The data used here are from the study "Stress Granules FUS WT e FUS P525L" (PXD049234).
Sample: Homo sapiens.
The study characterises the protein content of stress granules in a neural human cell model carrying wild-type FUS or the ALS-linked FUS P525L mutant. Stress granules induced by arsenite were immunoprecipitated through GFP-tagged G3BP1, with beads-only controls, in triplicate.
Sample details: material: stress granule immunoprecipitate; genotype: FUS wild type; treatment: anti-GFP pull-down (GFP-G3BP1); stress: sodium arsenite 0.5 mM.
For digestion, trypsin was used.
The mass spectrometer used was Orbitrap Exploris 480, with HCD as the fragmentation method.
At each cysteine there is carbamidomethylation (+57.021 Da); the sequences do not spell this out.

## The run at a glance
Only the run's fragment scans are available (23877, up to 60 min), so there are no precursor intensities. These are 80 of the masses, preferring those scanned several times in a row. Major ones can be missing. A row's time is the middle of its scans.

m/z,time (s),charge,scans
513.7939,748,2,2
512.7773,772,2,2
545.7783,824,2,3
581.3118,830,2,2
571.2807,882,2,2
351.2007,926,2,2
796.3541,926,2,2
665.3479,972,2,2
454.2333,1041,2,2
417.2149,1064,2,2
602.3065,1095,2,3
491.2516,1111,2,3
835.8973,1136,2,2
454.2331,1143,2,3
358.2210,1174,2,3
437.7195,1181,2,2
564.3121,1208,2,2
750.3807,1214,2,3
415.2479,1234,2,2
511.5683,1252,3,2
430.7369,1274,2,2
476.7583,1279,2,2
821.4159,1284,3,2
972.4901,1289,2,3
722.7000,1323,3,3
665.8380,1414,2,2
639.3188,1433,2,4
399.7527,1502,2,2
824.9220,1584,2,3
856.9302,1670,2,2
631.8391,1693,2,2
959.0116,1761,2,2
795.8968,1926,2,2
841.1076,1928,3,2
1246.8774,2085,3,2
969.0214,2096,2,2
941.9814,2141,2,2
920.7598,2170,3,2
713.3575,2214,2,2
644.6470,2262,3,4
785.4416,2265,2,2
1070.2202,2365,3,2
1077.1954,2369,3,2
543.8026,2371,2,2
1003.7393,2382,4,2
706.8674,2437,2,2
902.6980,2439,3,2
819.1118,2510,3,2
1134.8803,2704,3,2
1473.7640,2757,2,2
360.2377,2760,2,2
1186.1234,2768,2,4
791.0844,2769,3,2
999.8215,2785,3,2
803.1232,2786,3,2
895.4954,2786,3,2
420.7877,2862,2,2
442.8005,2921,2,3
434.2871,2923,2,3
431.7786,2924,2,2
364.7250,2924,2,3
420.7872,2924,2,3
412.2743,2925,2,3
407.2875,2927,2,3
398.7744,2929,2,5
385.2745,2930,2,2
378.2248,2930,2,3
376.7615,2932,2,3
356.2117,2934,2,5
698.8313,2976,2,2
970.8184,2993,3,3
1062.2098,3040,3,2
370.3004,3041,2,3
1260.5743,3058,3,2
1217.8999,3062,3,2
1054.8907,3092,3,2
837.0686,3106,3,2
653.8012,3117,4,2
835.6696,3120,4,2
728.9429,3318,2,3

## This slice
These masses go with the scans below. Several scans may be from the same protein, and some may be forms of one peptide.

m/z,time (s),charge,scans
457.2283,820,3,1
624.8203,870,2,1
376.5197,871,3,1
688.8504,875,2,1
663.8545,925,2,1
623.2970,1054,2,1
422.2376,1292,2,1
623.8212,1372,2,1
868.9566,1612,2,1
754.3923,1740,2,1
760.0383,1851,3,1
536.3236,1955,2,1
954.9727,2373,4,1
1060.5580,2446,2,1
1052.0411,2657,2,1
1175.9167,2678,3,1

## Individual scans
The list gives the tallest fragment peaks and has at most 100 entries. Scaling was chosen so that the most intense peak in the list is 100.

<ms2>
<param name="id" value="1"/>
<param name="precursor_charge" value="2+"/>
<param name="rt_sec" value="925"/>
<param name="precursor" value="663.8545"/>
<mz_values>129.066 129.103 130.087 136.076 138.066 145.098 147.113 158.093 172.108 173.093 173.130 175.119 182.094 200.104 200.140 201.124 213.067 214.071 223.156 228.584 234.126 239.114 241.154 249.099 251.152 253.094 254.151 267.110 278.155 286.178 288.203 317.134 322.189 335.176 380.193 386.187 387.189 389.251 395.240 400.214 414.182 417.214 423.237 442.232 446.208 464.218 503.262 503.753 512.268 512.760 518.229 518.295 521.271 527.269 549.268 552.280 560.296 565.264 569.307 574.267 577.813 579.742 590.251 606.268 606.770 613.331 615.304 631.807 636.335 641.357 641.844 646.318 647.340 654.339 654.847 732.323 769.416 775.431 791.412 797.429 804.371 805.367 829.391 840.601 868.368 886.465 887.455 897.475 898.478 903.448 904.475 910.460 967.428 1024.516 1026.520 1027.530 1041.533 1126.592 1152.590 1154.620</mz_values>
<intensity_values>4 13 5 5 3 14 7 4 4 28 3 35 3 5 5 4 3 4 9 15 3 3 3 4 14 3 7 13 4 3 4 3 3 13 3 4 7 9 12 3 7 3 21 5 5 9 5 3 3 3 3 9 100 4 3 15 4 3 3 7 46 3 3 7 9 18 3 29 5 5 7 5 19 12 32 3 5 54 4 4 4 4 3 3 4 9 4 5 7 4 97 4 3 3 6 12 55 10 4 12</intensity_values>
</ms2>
Possible peptides:
* TALHEKEETLR [confident, 99%]
Source protein: Pericentrin (PCNT, O95613)
Fragment matches:
145.098  a2
158.093  y1-NH3
173.093  b2
175.119  y1
223.156  int(LH-CO)
239.114  int(HE-CO)
249.099  int(HE-H2O)
251.152  int(LH)
267.110  int(HE)
286.178  b3
288.203  y2
322.189  int(ALH)
380.193  int(LHE)
387.189  int(EKE)
389.251  y3
395.240  a4
423.237  b4
512.268  y8-H2O^2
512.760  y8-NH3^2
518.295  y4
521.271  y8^2
552.280  b5
577.813  y9^2
613.331  y10^2
647.340  y5
654.847  precursor-H2O^2
775.431  y6
791.412  b7-H2O
886.465  y7-H2O
887.455  y7-NH3
904.475  y7
1024.516  y8-NH3
1041.533  y8
1152.590  b10
1154.620  y9

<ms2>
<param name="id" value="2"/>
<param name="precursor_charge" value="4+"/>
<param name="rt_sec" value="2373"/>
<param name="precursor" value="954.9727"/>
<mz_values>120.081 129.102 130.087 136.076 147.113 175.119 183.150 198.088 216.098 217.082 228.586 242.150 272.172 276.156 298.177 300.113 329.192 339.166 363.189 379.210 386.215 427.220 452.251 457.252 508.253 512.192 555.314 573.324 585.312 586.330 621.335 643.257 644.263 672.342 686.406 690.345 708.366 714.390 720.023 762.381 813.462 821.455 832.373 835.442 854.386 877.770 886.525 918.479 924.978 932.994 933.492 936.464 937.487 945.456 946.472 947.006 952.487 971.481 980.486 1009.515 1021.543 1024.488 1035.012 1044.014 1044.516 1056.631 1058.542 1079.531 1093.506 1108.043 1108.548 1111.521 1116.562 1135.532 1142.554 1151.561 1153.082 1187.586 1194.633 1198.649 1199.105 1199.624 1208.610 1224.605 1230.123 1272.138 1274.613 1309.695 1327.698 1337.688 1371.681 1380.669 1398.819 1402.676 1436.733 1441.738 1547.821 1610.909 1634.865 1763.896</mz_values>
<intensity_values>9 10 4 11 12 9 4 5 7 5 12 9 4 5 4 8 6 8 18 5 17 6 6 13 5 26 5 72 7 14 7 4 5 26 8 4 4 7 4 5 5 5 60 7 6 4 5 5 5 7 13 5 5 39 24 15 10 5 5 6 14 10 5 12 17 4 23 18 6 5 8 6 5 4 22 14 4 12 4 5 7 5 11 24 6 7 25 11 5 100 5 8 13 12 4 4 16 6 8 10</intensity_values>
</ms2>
Possible peptides:
* LQHELSLMGPVVHEVSDSQAGSLQSELLCSQAGGPR [confident, 99%]
Source protein: Pericentrin (PCNT, O95613)
Fragment matches:
175.119  y1
198.088  int(AGS-H2O)
216.098  int(AGS)
242.150  b2
272.172  y2
329.192  y3
379.210  b3
386.215  y4
457.252  y5
508.253  b4
585.312  y6
621.335  b5
672.342  y7
708.366  b6
720.023  b20^3
821.455  b7
832.373  y8
835.442  b15^2
936.464  b17^2
945.456  y9
952.487  b8
971.481  b18-NH3^2
1009.515  b9
1035.012  b19-H2O^2
1044.014  b19^2
1044.516  b19^2 iso1
1058.542  y10
1079.531  b20^2
1108.043  b21^2
1108.548  b21^2 iso1
1142.554  b22-H2O^2
1151.561  b22^2
1187.586  y11
1199.105  b23-H2O^2
1272.138  b24^2
1274.613  y12
1402.676  y13

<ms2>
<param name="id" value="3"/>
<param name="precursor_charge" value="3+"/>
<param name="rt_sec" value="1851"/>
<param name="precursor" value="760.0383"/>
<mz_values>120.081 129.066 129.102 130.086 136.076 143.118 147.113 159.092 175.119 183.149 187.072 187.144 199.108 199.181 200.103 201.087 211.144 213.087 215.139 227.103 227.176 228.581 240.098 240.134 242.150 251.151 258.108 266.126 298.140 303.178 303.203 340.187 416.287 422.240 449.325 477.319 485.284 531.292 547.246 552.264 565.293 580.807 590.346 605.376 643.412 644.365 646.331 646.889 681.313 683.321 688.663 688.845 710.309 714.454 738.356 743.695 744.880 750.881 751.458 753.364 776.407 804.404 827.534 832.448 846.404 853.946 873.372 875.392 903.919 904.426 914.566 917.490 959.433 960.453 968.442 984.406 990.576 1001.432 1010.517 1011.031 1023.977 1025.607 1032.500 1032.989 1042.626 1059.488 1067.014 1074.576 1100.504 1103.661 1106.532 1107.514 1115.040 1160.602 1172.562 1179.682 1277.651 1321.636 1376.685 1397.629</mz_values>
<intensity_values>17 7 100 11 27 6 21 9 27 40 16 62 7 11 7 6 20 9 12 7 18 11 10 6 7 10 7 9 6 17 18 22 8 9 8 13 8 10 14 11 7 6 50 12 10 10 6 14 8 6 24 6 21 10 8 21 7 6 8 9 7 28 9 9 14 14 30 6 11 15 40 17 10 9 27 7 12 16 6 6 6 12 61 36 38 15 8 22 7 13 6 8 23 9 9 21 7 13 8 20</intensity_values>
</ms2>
Possible peptides:
* TLKEDWESEKDLCLENLR [confident, 99%]
Source protein: Pericentrin (PCNT, O95613)
Fragment matches:
159.092  imm(W)
175.119  y1
187.144  a2
215.139  b2
531.292  y4
580.807  y9^2
644.365  y5
681.313  b11^2
688.663  y16^3
688.845  y11^2
753.364  y12^2
804.404  y6
846.404  y13^2
903.919  y14^2
904.426  y14^2 iso1
917.490  y7
959.433  y15-H2O^2
968.442  y15^2
1023.977  y16-NH3^2
1160.602  y9
1376.685  y11
Probable second peptide in the scan: LLIHQSLAGGIIGVK (2+, m/z 759.97): y1 147.113, b2 227.176, y3 303.203, y4 416.287, b4 477.319, b5 605.376, y7 643.412, y8 714.454, y9 827.534, y10 914.566, b10 990.576, y11 1042.626, b11 1103.661, y12 1179.682

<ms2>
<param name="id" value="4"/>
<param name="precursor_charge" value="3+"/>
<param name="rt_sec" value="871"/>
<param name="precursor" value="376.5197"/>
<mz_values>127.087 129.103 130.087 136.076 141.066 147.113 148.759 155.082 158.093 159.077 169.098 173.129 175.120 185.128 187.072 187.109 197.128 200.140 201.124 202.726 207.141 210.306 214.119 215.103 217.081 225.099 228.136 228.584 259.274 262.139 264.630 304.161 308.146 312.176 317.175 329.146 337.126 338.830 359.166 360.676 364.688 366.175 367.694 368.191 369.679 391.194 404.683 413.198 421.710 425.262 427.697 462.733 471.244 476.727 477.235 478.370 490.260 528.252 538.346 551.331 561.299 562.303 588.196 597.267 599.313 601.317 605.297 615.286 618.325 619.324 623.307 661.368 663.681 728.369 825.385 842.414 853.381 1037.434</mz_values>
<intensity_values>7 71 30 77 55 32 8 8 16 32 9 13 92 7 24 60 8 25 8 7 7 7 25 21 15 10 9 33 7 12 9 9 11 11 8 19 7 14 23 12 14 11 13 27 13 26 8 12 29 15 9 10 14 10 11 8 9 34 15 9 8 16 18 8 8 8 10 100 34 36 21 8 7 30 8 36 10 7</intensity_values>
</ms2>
Possible peptides:
* ADVNLSHSER [confident, 99%]
Source protein: Pericentrin (PCNT, O95613)
Fragment matches:
158.093  y1-NH3
159.077  a2
175.120  y1
187.072  b2
264.630  y4^2
304.161  y2
308.146  y5^2
329.146  int(DVN)
364.688  y6^2
391.194  y3
413.198  y7-NH3^2
421.710  y7^2
462.733  y8-NH3^2
471.244  y8^2
528.252  y4
615.286  y5
728.369  y6
825.385  y7-NH3
842.414  y7

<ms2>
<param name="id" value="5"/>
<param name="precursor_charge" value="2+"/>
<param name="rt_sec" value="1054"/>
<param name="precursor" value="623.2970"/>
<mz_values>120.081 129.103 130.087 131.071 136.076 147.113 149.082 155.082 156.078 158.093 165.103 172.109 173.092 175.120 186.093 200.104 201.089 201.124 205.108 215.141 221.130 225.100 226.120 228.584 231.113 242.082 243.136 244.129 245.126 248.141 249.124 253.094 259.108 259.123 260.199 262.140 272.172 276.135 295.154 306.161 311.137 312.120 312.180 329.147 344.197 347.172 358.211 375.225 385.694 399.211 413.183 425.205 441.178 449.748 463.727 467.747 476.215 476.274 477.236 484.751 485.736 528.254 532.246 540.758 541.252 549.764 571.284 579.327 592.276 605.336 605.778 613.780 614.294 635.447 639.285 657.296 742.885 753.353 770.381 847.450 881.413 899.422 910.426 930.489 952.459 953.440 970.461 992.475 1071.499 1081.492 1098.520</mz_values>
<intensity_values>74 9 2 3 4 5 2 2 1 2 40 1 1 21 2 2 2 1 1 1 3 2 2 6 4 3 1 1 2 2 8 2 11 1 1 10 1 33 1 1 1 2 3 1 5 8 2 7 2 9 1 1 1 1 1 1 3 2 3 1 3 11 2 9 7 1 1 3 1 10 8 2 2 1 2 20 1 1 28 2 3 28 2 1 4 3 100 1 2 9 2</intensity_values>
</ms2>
Possible peptides:
* FQAELEESHR [confident, 99%]
Source protein: Pericentrin (PCNT, O95613)
Fragment matches:
120.081  imm(F)
158.093  y1-NH3
172.109  int(QA-CO)
173.092  int(AE-CO)
175.120  y1
200.104  int(QA)
201.089  int(AE)
215.141  int(EL-CO)
225.100  int(SH)
243.136  int(EL)
248.141  a2
259.108  b2-NH3
276.135  b2
295.154  y2-NH3
311.137  int(QAE-H2O)
312.180  y2
329.147  int(QAE)
347.172  b3
385.694  y6^2
399.211  y3
476.215  b4
485.736  y8^2
528.254  y4
540.758  y9-H2O^2
541.252  y9-NH3^2
549.764  y9^2
571.284  b5-H2O
614.294  precursor-H2O^2
639.285  y5-H2O
657.296  y5
753.353  y6-NH3
770.381  y6
881.413  y7-H2O
899.422  y7
952.459  y8-H2O
953.440  y8-NH3
970.461  y8
1081.492  y9-NH3
1098.520  y9

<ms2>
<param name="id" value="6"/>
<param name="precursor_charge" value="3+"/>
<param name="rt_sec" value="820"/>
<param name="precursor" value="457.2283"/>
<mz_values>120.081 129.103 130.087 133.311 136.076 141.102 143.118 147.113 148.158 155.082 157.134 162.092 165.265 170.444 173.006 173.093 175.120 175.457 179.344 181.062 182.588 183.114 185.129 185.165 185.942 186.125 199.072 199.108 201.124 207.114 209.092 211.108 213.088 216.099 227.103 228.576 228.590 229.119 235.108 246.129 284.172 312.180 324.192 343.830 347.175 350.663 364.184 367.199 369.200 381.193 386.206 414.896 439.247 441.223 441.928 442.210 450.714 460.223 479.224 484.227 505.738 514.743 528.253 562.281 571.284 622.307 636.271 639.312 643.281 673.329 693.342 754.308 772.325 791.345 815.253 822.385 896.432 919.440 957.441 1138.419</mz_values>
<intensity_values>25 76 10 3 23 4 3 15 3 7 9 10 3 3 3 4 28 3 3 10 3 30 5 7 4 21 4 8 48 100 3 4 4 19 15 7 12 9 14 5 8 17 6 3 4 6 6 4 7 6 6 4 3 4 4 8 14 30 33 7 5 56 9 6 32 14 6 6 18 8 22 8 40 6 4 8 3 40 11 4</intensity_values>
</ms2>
Possible peptides:
* EVLAGKEDSEHR [confident, 99%]
Source protein: Pericentrin (PCNT, O95613)
Fragment matches:
175.120  y1
201.124  a2
211.108  b2-H2O
229.119  b2
312.180  y2
324.192  b3-H2O
381.193  y10^3
386.206  int(AGKE)
441.223  y3
450.714  y7^2
479.224  y8^2
505.738  y9-H2O^2
514.743  y9^2
528.253  y4
562.281  y10-H2O^2
571.284  y10^2
643.281  y5
754.308  y6-H2O
772.325  y6
957.441  y8

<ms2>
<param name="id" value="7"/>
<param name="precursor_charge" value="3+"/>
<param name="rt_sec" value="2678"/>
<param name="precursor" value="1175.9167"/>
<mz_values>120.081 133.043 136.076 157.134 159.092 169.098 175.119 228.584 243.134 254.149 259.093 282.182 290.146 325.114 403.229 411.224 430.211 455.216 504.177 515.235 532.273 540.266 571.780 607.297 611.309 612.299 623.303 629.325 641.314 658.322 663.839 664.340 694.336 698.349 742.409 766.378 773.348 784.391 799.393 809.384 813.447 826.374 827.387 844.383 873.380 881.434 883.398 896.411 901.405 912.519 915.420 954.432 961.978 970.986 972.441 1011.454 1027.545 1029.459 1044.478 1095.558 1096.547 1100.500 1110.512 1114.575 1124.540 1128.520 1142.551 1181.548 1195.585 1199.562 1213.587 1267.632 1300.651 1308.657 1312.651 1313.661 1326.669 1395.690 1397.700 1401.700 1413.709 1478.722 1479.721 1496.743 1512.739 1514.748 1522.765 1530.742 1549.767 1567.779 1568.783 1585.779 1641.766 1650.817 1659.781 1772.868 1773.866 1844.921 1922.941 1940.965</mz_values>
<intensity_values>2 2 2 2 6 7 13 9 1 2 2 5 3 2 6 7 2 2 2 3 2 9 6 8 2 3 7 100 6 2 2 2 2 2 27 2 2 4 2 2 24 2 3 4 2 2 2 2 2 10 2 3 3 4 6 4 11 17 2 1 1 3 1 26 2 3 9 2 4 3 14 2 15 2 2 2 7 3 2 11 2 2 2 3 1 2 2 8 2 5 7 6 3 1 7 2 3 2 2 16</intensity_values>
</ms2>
Possible peptides:
* VGLCLDDAGAGLALSTAPALEETWSDVALPELDR [confident, 99%]
Source protein: Pericentrin (PCNT, O95613)
Fragment matches:
133.043  imm(C(cam))
159.092  imm(W)
169.098  int(AP)
175.119  y1
243.134  int(LE)
259.093  int(EE)
282.182  int(PAL)
290.146  y2
403.229  y3
411.224  int(PALE)
430.211  b4
455.216  int(PELD)
504.177  int(CLDD)
532.273  y4
540.266  int(PALEE)
611.309  y5-H2O
612.299  y5-NH3
629.325  y5
641.314  int(PALEET)
658.322  b6
742.409  y6
773.348  b7
813.447  y7
826.374  b8-H2O
844.383  b8
883.398  b9-H2O
901.405  b9
912.519  y8
954.432  b10-H2O
961.978  y17-H2O^2
970.986  y17^2
972.441  b10
1011.454  b11-H2O
1027.545  y9
1029.459  b11
1114.575  y10
1124.540  b12-H2O
1142.551  b12
1195.585  b13-H2O
1213.587  b13
1300.651  y11
1308.657  b14-H2O
1326.669  b14
1395.690  b15-H2O
1401.700  y12
1413.709  b15
1496.743  b16-H2O
1512.739  y13-H2O
1514.748  b16
1530.742  y13
1567.779  b17-H2O
1568.783  b17-H2O iso1
1585.779  b17
1641.766  y14-H2O
1659.781  y14
1772.868  y15
1773.866  y15 iso1
1922.941  y17-H2O
1940.965  y17

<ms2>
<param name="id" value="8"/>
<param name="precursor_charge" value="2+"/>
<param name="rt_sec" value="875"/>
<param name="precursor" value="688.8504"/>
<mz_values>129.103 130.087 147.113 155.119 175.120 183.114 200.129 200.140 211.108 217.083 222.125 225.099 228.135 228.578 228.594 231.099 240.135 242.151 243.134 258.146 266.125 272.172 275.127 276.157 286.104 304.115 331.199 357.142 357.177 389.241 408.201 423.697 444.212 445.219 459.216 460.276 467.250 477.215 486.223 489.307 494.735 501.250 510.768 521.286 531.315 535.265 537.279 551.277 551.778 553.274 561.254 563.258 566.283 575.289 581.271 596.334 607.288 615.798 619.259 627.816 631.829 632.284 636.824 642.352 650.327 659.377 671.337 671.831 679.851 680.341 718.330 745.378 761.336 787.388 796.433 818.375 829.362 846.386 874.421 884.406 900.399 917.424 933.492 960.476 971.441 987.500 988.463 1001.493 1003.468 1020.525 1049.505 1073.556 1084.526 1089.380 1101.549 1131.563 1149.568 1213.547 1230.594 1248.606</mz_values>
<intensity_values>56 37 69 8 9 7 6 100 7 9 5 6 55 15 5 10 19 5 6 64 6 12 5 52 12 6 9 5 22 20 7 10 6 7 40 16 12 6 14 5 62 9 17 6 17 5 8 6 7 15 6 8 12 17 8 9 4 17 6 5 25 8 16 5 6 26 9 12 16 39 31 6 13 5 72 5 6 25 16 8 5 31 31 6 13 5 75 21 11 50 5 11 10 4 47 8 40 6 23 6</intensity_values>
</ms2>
Possible peptides:
* NLESHHQAAIEK [confident, 99%]
Source protein: Pericentrin (PCNT, O95613)
Fragment matches:
129.103  y1-H2O
130.087  y1-NH3
147.113  y1
200.140  a2
211.108  b2-NH3
217.083  int(ES)
225.099  int(SH)
228.135  b2
243.134  int(LE)
258.146  y2-H2O
266.125  int(HQ)
275.127  int(HH)
276.157  y2
357.177  b3
389.241  y3
408.201  int(HQAA)
423.697  b7^2
444.212  b4
459.216  b8^2
460.276  y4
467.250  y8^2
486.223  b9-NH3^2
494.735  b9^2
510.768  y9^2
531.315  y5
551.277  b10^2
551.778  b10^2 iso1
553.274  a5
563.258  b5-H2O
566.283  y10-H2O^2
575.289  y10^2
581.271  b5
607.288  b11-NH3^2
615.798  b11^2
631.829  y11^2
642.352  y6-NH3
659.377  y6
679.851  precursor-H2O^2
680.341  precursor-NH3^2
718.330  b6
796.433  y7
829.362  b7-NH3
846.386  b7
900.399  b8-NH3
917.424  b8
933.492  y8
971.441  b9-NH3
988.463  b9
1020.525  y9
1073.556  a10
1084.526  b10-NH3
1101.549  b10
1131.563  y10-H2O
1149.568  y10
1230.594  b11

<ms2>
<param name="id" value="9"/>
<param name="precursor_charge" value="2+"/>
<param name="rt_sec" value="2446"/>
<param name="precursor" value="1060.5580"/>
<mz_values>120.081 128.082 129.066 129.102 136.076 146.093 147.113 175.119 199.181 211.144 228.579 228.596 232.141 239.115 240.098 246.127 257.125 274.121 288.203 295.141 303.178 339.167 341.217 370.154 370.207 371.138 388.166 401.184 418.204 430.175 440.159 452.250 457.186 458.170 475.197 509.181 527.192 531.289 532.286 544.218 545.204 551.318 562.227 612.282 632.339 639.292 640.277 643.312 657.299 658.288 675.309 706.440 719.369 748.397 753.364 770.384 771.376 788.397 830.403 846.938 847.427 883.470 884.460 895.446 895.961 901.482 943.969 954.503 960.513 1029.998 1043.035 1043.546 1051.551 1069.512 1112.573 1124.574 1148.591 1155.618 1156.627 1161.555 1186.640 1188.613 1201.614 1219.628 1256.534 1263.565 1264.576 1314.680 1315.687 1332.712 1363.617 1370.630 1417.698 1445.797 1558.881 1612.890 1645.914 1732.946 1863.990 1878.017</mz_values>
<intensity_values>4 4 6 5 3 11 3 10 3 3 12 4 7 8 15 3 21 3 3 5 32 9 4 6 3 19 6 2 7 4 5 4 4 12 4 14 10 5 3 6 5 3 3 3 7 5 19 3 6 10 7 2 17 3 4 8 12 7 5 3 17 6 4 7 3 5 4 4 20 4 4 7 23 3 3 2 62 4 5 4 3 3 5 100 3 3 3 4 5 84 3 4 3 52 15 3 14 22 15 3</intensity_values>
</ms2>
Possible peptides:
* QQMSSLLLASTLQSTLDAGR [confident, 99%]
Source protein: Pericentrin (PCNT, O95613)
Fragment matches:
129.066  int(AG)
175.119  y1
232.141  y2
239.115  b2-H2O
240.098  b2-NH3
257.125  b2
303.178  y3
370.154  b3-H2O
371.138  b3-NH3
388.166  b3
418.204  y4
457.186  b4-H2O
458.170  b4-NH3
475.197  b4
531.289  y5
544.218  b5-H2O
545.204  b5-NH3
562.227  b5
632.339  y6
657.299  b6-H2O
658.288  b6-NH3
675.309  b6
719.369  y7
770.384  b7-H2O
771.376  b7-NH3
788.397  b7
830.403  y8-NH3
847.427  y8
883.470  b8-H2O
884.460  b8-NH3
901.482  b8
954.503  b9-H2O
960.513  y9
1043.546  y10-H2O
1051.551  precursor-H2O^2
1148.591  y11
1201.614  y12-H2O
1219.628  y12
1315.687  y13-NH3
1332.712  y13
1445.797  y14
1558.881  y15
1645.914  y16
1732.946  y17
1863.990  y18

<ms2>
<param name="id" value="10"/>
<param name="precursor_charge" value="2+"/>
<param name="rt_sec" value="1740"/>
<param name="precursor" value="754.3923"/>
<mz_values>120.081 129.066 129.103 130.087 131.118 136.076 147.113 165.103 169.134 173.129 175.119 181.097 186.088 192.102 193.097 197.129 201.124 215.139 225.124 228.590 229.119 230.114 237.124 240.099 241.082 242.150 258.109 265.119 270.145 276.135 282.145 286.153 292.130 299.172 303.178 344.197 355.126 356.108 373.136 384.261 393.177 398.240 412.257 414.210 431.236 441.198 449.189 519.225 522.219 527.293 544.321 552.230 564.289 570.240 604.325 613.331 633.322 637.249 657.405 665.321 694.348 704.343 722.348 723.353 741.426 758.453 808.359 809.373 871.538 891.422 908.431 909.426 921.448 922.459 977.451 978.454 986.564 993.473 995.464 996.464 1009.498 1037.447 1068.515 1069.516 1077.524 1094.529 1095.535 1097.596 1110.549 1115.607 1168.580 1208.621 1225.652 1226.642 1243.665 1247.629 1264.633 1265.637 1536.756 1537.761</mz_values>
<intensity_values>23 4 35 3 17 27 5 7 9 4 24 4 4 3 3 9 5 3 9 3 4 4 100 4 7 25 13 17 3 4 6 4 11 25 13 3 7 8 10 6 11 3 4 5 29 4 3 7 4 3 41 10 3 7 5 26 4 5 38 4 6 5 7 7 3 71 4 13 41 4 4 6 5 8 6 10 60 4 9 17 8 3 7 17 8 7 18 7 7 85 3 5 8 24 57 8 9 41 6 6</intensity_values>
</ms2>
Possible peptides:
* TYQEDLTLLQQR [confident, 99%]
Source protein: Pericentrin (PCNT, O95613)
Fragment matches:
136.076  imm(Y)
175.119  y1
197.129  int(LT-H2O)
201.124  int(DL-CO)
215.139  int(LT)
229.119  int(DL)
230.114  int(QE-CO)
237.124  a2
240.099  int(QE-H2O)
242.150  int(LQ)
258.109  int(QE)
265.119  b2
286.153  y2-NH3
292.130  int(YQ)
303.178  y2
355.126  int(QED-H2O)
373.136  int(QED)
393.177  b3
414.210  y3-NH3
431.236  y3
522.219  b4
527.293  y4-NH3
544.321  y4
613.331  y10-H2O^2
637.249  b5
657.405  y5
741.426  y6-NH3
758.453  y6
871.538  y7
986.564  y8
1097.596  y9-H2O
1115.607  y9
1225.652  y10-H2O
1226.642  y10-NH3
1243.665  y10

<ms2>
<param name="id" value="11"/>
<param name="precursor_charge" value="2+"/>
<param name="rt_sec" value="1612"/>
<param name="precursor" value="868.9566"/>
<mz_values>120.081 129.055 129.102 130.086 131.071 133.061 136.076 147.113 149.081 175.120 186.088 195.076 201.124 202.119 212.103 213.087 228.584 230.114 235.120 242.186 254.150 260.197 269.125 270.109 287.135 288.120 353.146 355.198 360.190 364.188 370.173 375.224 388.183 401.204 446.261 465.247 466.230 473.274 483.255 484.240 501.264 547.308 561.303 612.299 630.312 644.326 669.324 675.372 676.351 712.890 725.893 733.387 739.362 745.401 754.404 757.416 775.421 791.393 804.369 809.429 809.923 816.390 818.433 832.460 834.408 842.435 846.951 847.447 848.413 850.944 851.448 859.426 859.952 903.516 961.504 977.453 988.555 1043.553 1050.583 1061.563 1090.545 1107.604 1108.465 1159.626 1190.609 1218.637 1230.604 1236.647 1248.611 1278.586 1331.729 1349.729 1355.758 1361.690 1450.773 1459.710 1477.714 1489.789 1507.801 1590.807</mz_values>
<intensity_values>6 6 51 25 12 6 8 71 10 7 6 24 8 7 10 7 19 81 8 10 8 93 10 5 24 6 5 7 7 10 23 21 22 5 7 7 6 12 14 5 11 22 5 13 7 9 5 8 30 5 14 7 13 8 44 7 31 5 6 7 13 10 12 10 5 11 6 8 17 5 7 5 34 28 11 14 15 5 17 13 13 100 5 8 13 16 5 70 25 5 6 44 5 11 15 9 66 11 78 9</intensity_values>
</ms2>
Possible peptides:
* TQGTLEGFKVETADLK [confident, 99%]
Source protein: Pericentrin (PCNT, O95613)
Fragment matches:
120.081  imm(F)
129.102  y1-H2O
130.086  y1-NH3
147.113  y1
186.088  int(QG)
202.119  a2
212.103  b2-H2O
213.087  b2-NH3
230.114  b2
242.186  y2-H2O
260.197  y2
269.125  b3-H2O
270.109  b3-NH3
287.135  b3
288.120  int(TAD)
360.190  a4
370.173  b4-H2O
375.224  y3
388.183  b4
401.204  int(GTLE)
446.261  y4
473.274  a5
483.255  b5-H2O
484.240  b5-NH3
501.264  b5
547.308  y5
612.299  b6-H2O
630.312  b6
669.324  b7-H2O
675.372  y12^2
676.351  y6
725.893  y13^2
739.362  b14^2
745.401  y14-H2O^2
754.404  y14^2
757.416  y7-H2O
775.421  y7
809.429  y15-H2O^2
809.923  y15-NH3^2
816.390  b8-H2O
818.433  y15^2
859.952  precursor-H2O^2
903.516  y8
1043.553  b10-H2O
1050.583  y9
1061.563  b10
1107.604  y10
1190.609  b11
1218.637  y11-H2O
1236.647  y11
1331.729  y12-H2O
1349.729  y12
1450.773  y13
1459.710  b14-H2O
1477.714  b14
1489.789  y14-H2O
1507.801  y14
1590.807  b15

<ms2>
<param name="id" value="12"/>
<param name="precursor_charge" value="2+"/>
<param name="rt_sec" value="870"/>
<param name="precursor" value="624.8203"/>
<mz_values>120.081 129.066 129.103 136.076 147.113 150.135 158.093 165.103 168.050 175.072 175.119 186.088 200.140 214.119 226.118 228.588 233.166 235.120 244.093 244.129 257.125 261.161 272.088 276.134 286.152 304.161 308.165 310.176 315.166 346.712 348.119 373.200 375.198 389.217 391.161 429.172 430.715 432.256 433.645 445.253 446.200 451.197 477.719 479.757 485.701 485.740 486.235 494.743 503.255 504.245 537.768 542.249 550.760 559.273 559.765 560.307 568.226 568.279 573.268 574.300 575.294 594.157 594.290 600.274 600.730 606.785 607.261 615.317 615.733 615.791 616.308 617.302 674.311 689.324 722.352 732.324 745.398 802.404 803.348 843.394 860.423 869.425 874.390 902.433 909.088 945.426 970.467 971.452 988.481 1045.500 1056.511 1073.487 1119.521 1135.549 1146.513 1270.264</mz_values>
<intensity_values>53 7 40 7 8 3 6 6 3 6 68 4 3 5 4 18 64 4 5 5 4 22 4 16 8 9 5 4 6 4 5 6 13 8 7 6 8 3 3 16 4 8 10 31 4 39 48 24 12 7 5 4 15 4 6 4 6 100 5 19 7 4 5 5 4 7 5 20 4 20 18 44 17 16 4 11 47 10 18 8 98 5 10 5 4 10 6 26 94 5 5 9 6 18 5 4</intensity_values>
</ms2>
Possible peptides:
* IFQDKNQAER [confident, 99%]
Source protein: Pericentrin (PCNT, O95613)
Fragment matches:
120.081  imm(F)
158.093  y1-NH3
175.119  y1
233.166  a2
244.093  int(QD)
244.129  int(DK)
261.161  b2
276.134  int(FQ)
286.152  y2-H2O
304.161  y2
308.165  b5-NH3^2
373.200  y6^2
375.198  y3
389.217  b3
391.161  int(FQD)
430.715  y7^2
485.740  y8-H2O^2
486.235  b4-H2O
494.743  y8^2
503.255  y4
504.245  b4
537.768  b9^2
559.273  y9-H2O^2
559.765  y9-NH3^2
568.279  y9^2
600.274  y5-NH3
615.317  b5-NH3
616.308  precursor-NH3^2
617.302  y5
745.398  y6
843.394  y7-NH3
860.423  y7
970.467  y8-H2O
971.452  y8-NH3
988.481  y8
1056.511  b9-H2O
1135.549  y9

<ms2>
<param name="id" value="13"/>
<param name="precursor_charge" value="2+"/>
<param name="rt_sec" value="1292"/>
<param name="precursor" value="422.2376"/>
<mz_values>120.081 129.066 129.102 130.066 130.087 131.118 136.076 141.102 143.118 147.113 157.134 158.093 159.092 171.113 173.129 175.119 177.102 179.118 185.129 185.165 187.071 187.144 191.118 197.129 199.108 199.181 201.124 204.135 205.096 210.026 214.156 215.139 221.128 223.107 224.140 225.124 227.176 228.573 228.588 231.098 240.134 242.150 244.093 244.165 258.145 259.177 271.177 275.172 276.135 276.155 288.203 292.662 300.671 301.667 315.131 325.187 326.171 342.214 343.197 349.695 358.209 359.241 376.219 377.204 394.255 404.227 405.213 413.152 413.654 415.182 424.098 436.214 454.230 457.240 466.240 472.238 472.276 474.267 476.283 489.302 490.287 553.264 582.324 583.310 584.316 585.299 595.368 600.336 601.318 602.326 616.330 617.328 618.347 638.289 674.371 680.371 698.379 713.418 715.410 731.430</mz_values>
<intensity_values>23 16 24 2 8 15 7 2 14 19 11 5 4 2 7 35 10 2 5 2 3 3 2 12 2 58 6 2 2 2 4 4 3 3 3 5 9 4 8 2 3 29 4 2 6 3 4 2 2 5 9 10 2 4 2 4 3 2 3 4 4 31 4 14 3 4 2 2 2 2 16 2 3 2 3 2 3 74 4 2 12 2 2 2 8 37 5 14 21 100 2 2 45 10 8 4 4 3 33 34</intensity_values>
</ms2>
Possible peptides:
* GALQDALR [confident, 99%]
Source protein: Pericentrin (PCNT, O95613)
Fragment matches:
129.066  b2
157.134  int(AL-CO)
158.093  y1-NH3
175.119  y1
185.129  int(AL)
187.071  int(DA)
214.156  a3
224.140  b3-H2O
242.150  b3
244.093  int(QD)
271.177  y2-NH3
288.203  y2
292.662  y5-H2O^2
301.667  y5^2
315.131  int(QDA)
342.214  y3-NH3
349.695  y6-NH3^2
358.209  y6^2
359.241  y3
457.240  y4-NH3
474.267  y4
584.316  y5-H2O
585.299  y5-NH3
602.326  y5
698.379  y6-NH3
715.410  y6
Probable second peptide in the scan: LLQLTEK (2+, m/z 422.76): y1 147.113, b2 227.176, y2 276.155, y3 377.204, y4 490.287, y5 618.347, y6 731.430

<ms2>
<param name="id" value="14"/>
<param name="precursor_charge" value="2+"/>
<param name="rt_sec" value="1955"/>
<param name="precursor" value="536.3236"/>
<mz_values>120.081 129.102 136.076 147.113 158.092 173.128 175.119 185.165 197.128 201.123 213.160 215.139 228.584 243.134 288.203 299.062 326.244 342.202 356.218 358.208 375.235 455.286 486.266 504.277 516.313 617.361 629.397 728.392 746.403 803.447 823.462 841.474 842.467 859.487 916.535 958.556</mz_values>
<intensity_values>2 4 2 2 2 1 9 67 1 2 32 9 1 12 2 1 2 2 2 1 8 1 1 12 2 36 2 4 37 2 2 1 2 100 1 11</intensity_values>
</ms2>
Possible peptides:
* LVLELESLR [confident, 99%]
Source protein: Pericentrin (PCNT, O95613)
Fragment matches:
158.092  y1-NH3
173.128  int(SL-CO)
175.119  y1
185.165  a2
201.123  int(SL)
213.160  b2
215.139  int(LE-CO)
243.134  int(LE)
288.203  y2
326.244  b3
342.202  int(VLE)
356.218  int(LEL)
358.208  y3-NH3
375.235  y3
455.286  b4
486.266  y4-H2O
504.277  y4
617.361  y5
728.392  y6-H2O
746.403  y6
841.474  y7-H2O
842.467  y7-NH3
859.487  y7
958.556  y8

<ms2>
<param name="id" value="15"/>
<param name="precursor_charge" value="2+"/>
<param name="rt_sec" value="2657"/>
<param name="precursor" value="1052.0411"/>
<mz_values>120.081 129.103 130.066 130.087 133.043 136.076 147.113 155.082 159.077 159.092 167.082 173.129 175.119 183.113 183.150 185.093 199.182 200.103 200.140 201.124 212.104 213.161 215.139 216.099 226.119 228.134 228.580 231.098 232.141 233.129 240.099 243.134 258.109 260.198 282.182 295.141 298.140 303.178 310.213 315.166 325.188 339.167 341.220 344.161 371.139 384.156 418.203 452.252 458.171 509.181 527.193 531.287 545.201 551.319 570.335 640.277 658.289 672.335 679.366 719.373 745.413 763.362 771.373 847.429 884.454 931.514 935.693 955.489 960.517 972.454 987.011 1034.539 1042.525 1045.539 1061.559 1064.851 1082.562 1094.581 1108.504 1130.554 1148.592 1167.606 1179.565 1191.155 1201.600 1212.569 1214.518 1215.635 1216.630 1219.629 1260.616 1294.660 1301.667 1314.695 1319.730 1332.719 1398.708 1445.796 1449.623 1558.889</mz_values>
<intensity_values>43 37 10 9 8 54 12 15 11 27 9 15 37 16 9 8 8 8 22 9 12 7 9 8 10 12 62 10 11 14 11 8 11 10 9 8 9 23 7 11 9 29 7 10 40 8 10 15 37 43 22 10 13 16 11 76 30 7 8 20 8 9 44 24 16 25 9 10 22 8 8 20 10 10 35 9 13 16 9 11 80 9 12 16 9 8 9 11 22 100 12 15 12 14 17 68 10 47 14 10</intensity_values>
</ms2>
Compared with scan 9, this peptide measures about 17.03 Da lighter. Shared peaks include that scan's y7, y8, y9, y11, y12, y13, y14 and y15. Moved by the same mass: that scan's b3 to 371.139, b4 to 458.171, b5 to 545.201, b6 to 658.289, b7 to 771.373.
Possible peptides:
* [-17.0265]-QQMSSLLLASTLQSTLDAGR [confident, 99%]
Source protein: Pericentrin (PCNT, O95613)
Fragment matches:
159.077  int(AS)
173.129  int(SL-CO)
175.119  y1
183.113  int(SL-H2O)
201.124  int(SL)
212.104  a2
215.139  int(TL)
216.099  int(QS)
232.141  y2
240.099  b2
303.178  y3
371.139  b3
418.203  y4
458.171  b4
527.193  b5-H2O
531.287  y5
545.201  b5
640.277  b6-H2O
658.289  b6
719.373  y7
771.373  b7
847.429  y8
884.454  b8
955.489  b9
960.517  y9
1042.525  b10
1061.559  y10
1148.592  y11
1219.629  y12
1314.695  y13-H2O
1332.719  y13
1445.796  y14
1558.889  y15

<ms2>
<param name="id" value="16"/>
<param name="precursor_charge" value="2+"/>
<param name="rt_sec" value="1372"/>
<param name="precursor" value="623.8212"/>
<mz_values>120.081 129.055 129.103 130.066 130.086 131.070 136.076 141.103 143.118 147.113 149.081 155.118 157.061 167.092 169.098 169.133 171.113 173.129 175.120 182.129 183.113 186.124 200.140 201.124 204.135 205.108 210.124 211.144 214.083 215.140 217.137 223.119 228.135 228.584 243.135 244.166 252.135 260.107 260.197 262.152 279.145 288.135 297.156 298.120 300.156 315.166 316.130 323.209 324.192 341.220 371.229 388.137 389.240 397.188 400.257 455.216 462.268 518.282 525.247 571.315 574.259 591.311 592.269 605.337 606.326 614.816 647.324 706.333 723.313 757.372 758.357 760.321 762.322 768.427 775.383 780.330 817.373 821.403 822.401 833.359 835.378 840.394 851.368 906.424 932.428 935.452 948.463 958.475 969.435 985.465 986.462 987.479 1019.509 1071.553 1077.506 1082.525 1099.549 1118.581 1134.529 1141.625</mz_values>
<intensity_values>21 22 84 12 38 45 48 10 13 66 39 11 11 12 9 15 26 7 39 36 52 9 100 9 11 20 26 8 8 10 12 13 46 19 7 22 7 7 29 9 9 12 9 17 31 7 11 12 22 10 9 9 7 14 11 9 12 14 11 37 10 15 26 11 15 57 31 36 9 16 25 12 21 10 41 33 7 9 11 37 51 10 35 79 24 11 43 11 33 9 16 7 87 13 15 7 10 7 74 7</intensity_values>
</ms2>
Possible peptides:
* QVLMQEEEIK [confident, 99%]
Source protein: Pericentrin (PCNT, O95613)
Fragment matches:
129.103  y1-H2O
130.086  y1-NH3
147.113  y1
200.140  a2
210.124  b2-H2O
228.135  b2
260.197  y2
323.209  b3-H2O
324.192  b3-NH3
341.220  b3
371.229  y3-H2O
388.137  int(EEE)
389.240  y3
518.282  y4
614.816  precursor-H2O^2
647.324  y5
757.372  y6-H2O
758.357  y6-NH3
775.383  y6
840.394  b7-H2O
906.424  y7
969.435  b8-H2O
1019.509  y8
1082.525  b9-H2O
1118.581  y9

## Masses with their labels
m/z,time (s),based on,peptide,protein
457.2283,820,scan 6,EVLAGKEDSEHR,PCNT
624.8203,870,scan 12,IFQDKNQAER,PCNT
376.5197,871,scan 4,ADVNLSHSER,PCNT
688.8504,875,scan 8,NLESHHQAAIEK,PCNT
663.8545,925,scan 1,TALHEKEETLR,PCNT
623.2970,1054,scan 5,FQAELEESHR,PCNT
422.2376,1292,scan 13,GALQDALR,PCNT
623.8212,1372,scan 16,QVLMQEEEIK,PCNT
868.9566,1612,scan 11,TQGTLEGFKVETADLK,PCNT
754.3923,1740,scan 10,TYQEDLTLLQQR,PCNT
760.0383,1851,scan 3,TLKEDWESEKDLCLENLR,PCNT
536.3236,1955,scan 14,LVLELESLR,PCNT
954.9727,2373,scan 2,LQHELSLMGPVVHEVSDSQAGSLQSELLCSQAGGPR,PCNT
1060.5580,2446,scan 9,QQMSSLLLASTLQSTLDAGR,PCNT
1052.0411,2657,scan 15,[-17.0265]-QQMSSLLLASTLQSTLDAGR,PCNT
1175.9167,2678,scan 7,VGLCLDDAGAGLALSTAPALEETWSDVALPELDR,PCNT

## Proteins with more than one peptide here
- Scans 1, 2, 3, 4, 5, 6, 7, 8, 9, 10, 11, 12, 13, 14, 15 and 16: 15 peptides of Pericentrin (PCNT, O95613). These scans cover residues 345-362, 394-403, 407-418, 533-544, 593-602, 1064-1074, 1146-1163, 1187-1220, 1333-1369, 1556-1565, 1605-1624 and 1749-1784 of its 3336 residues.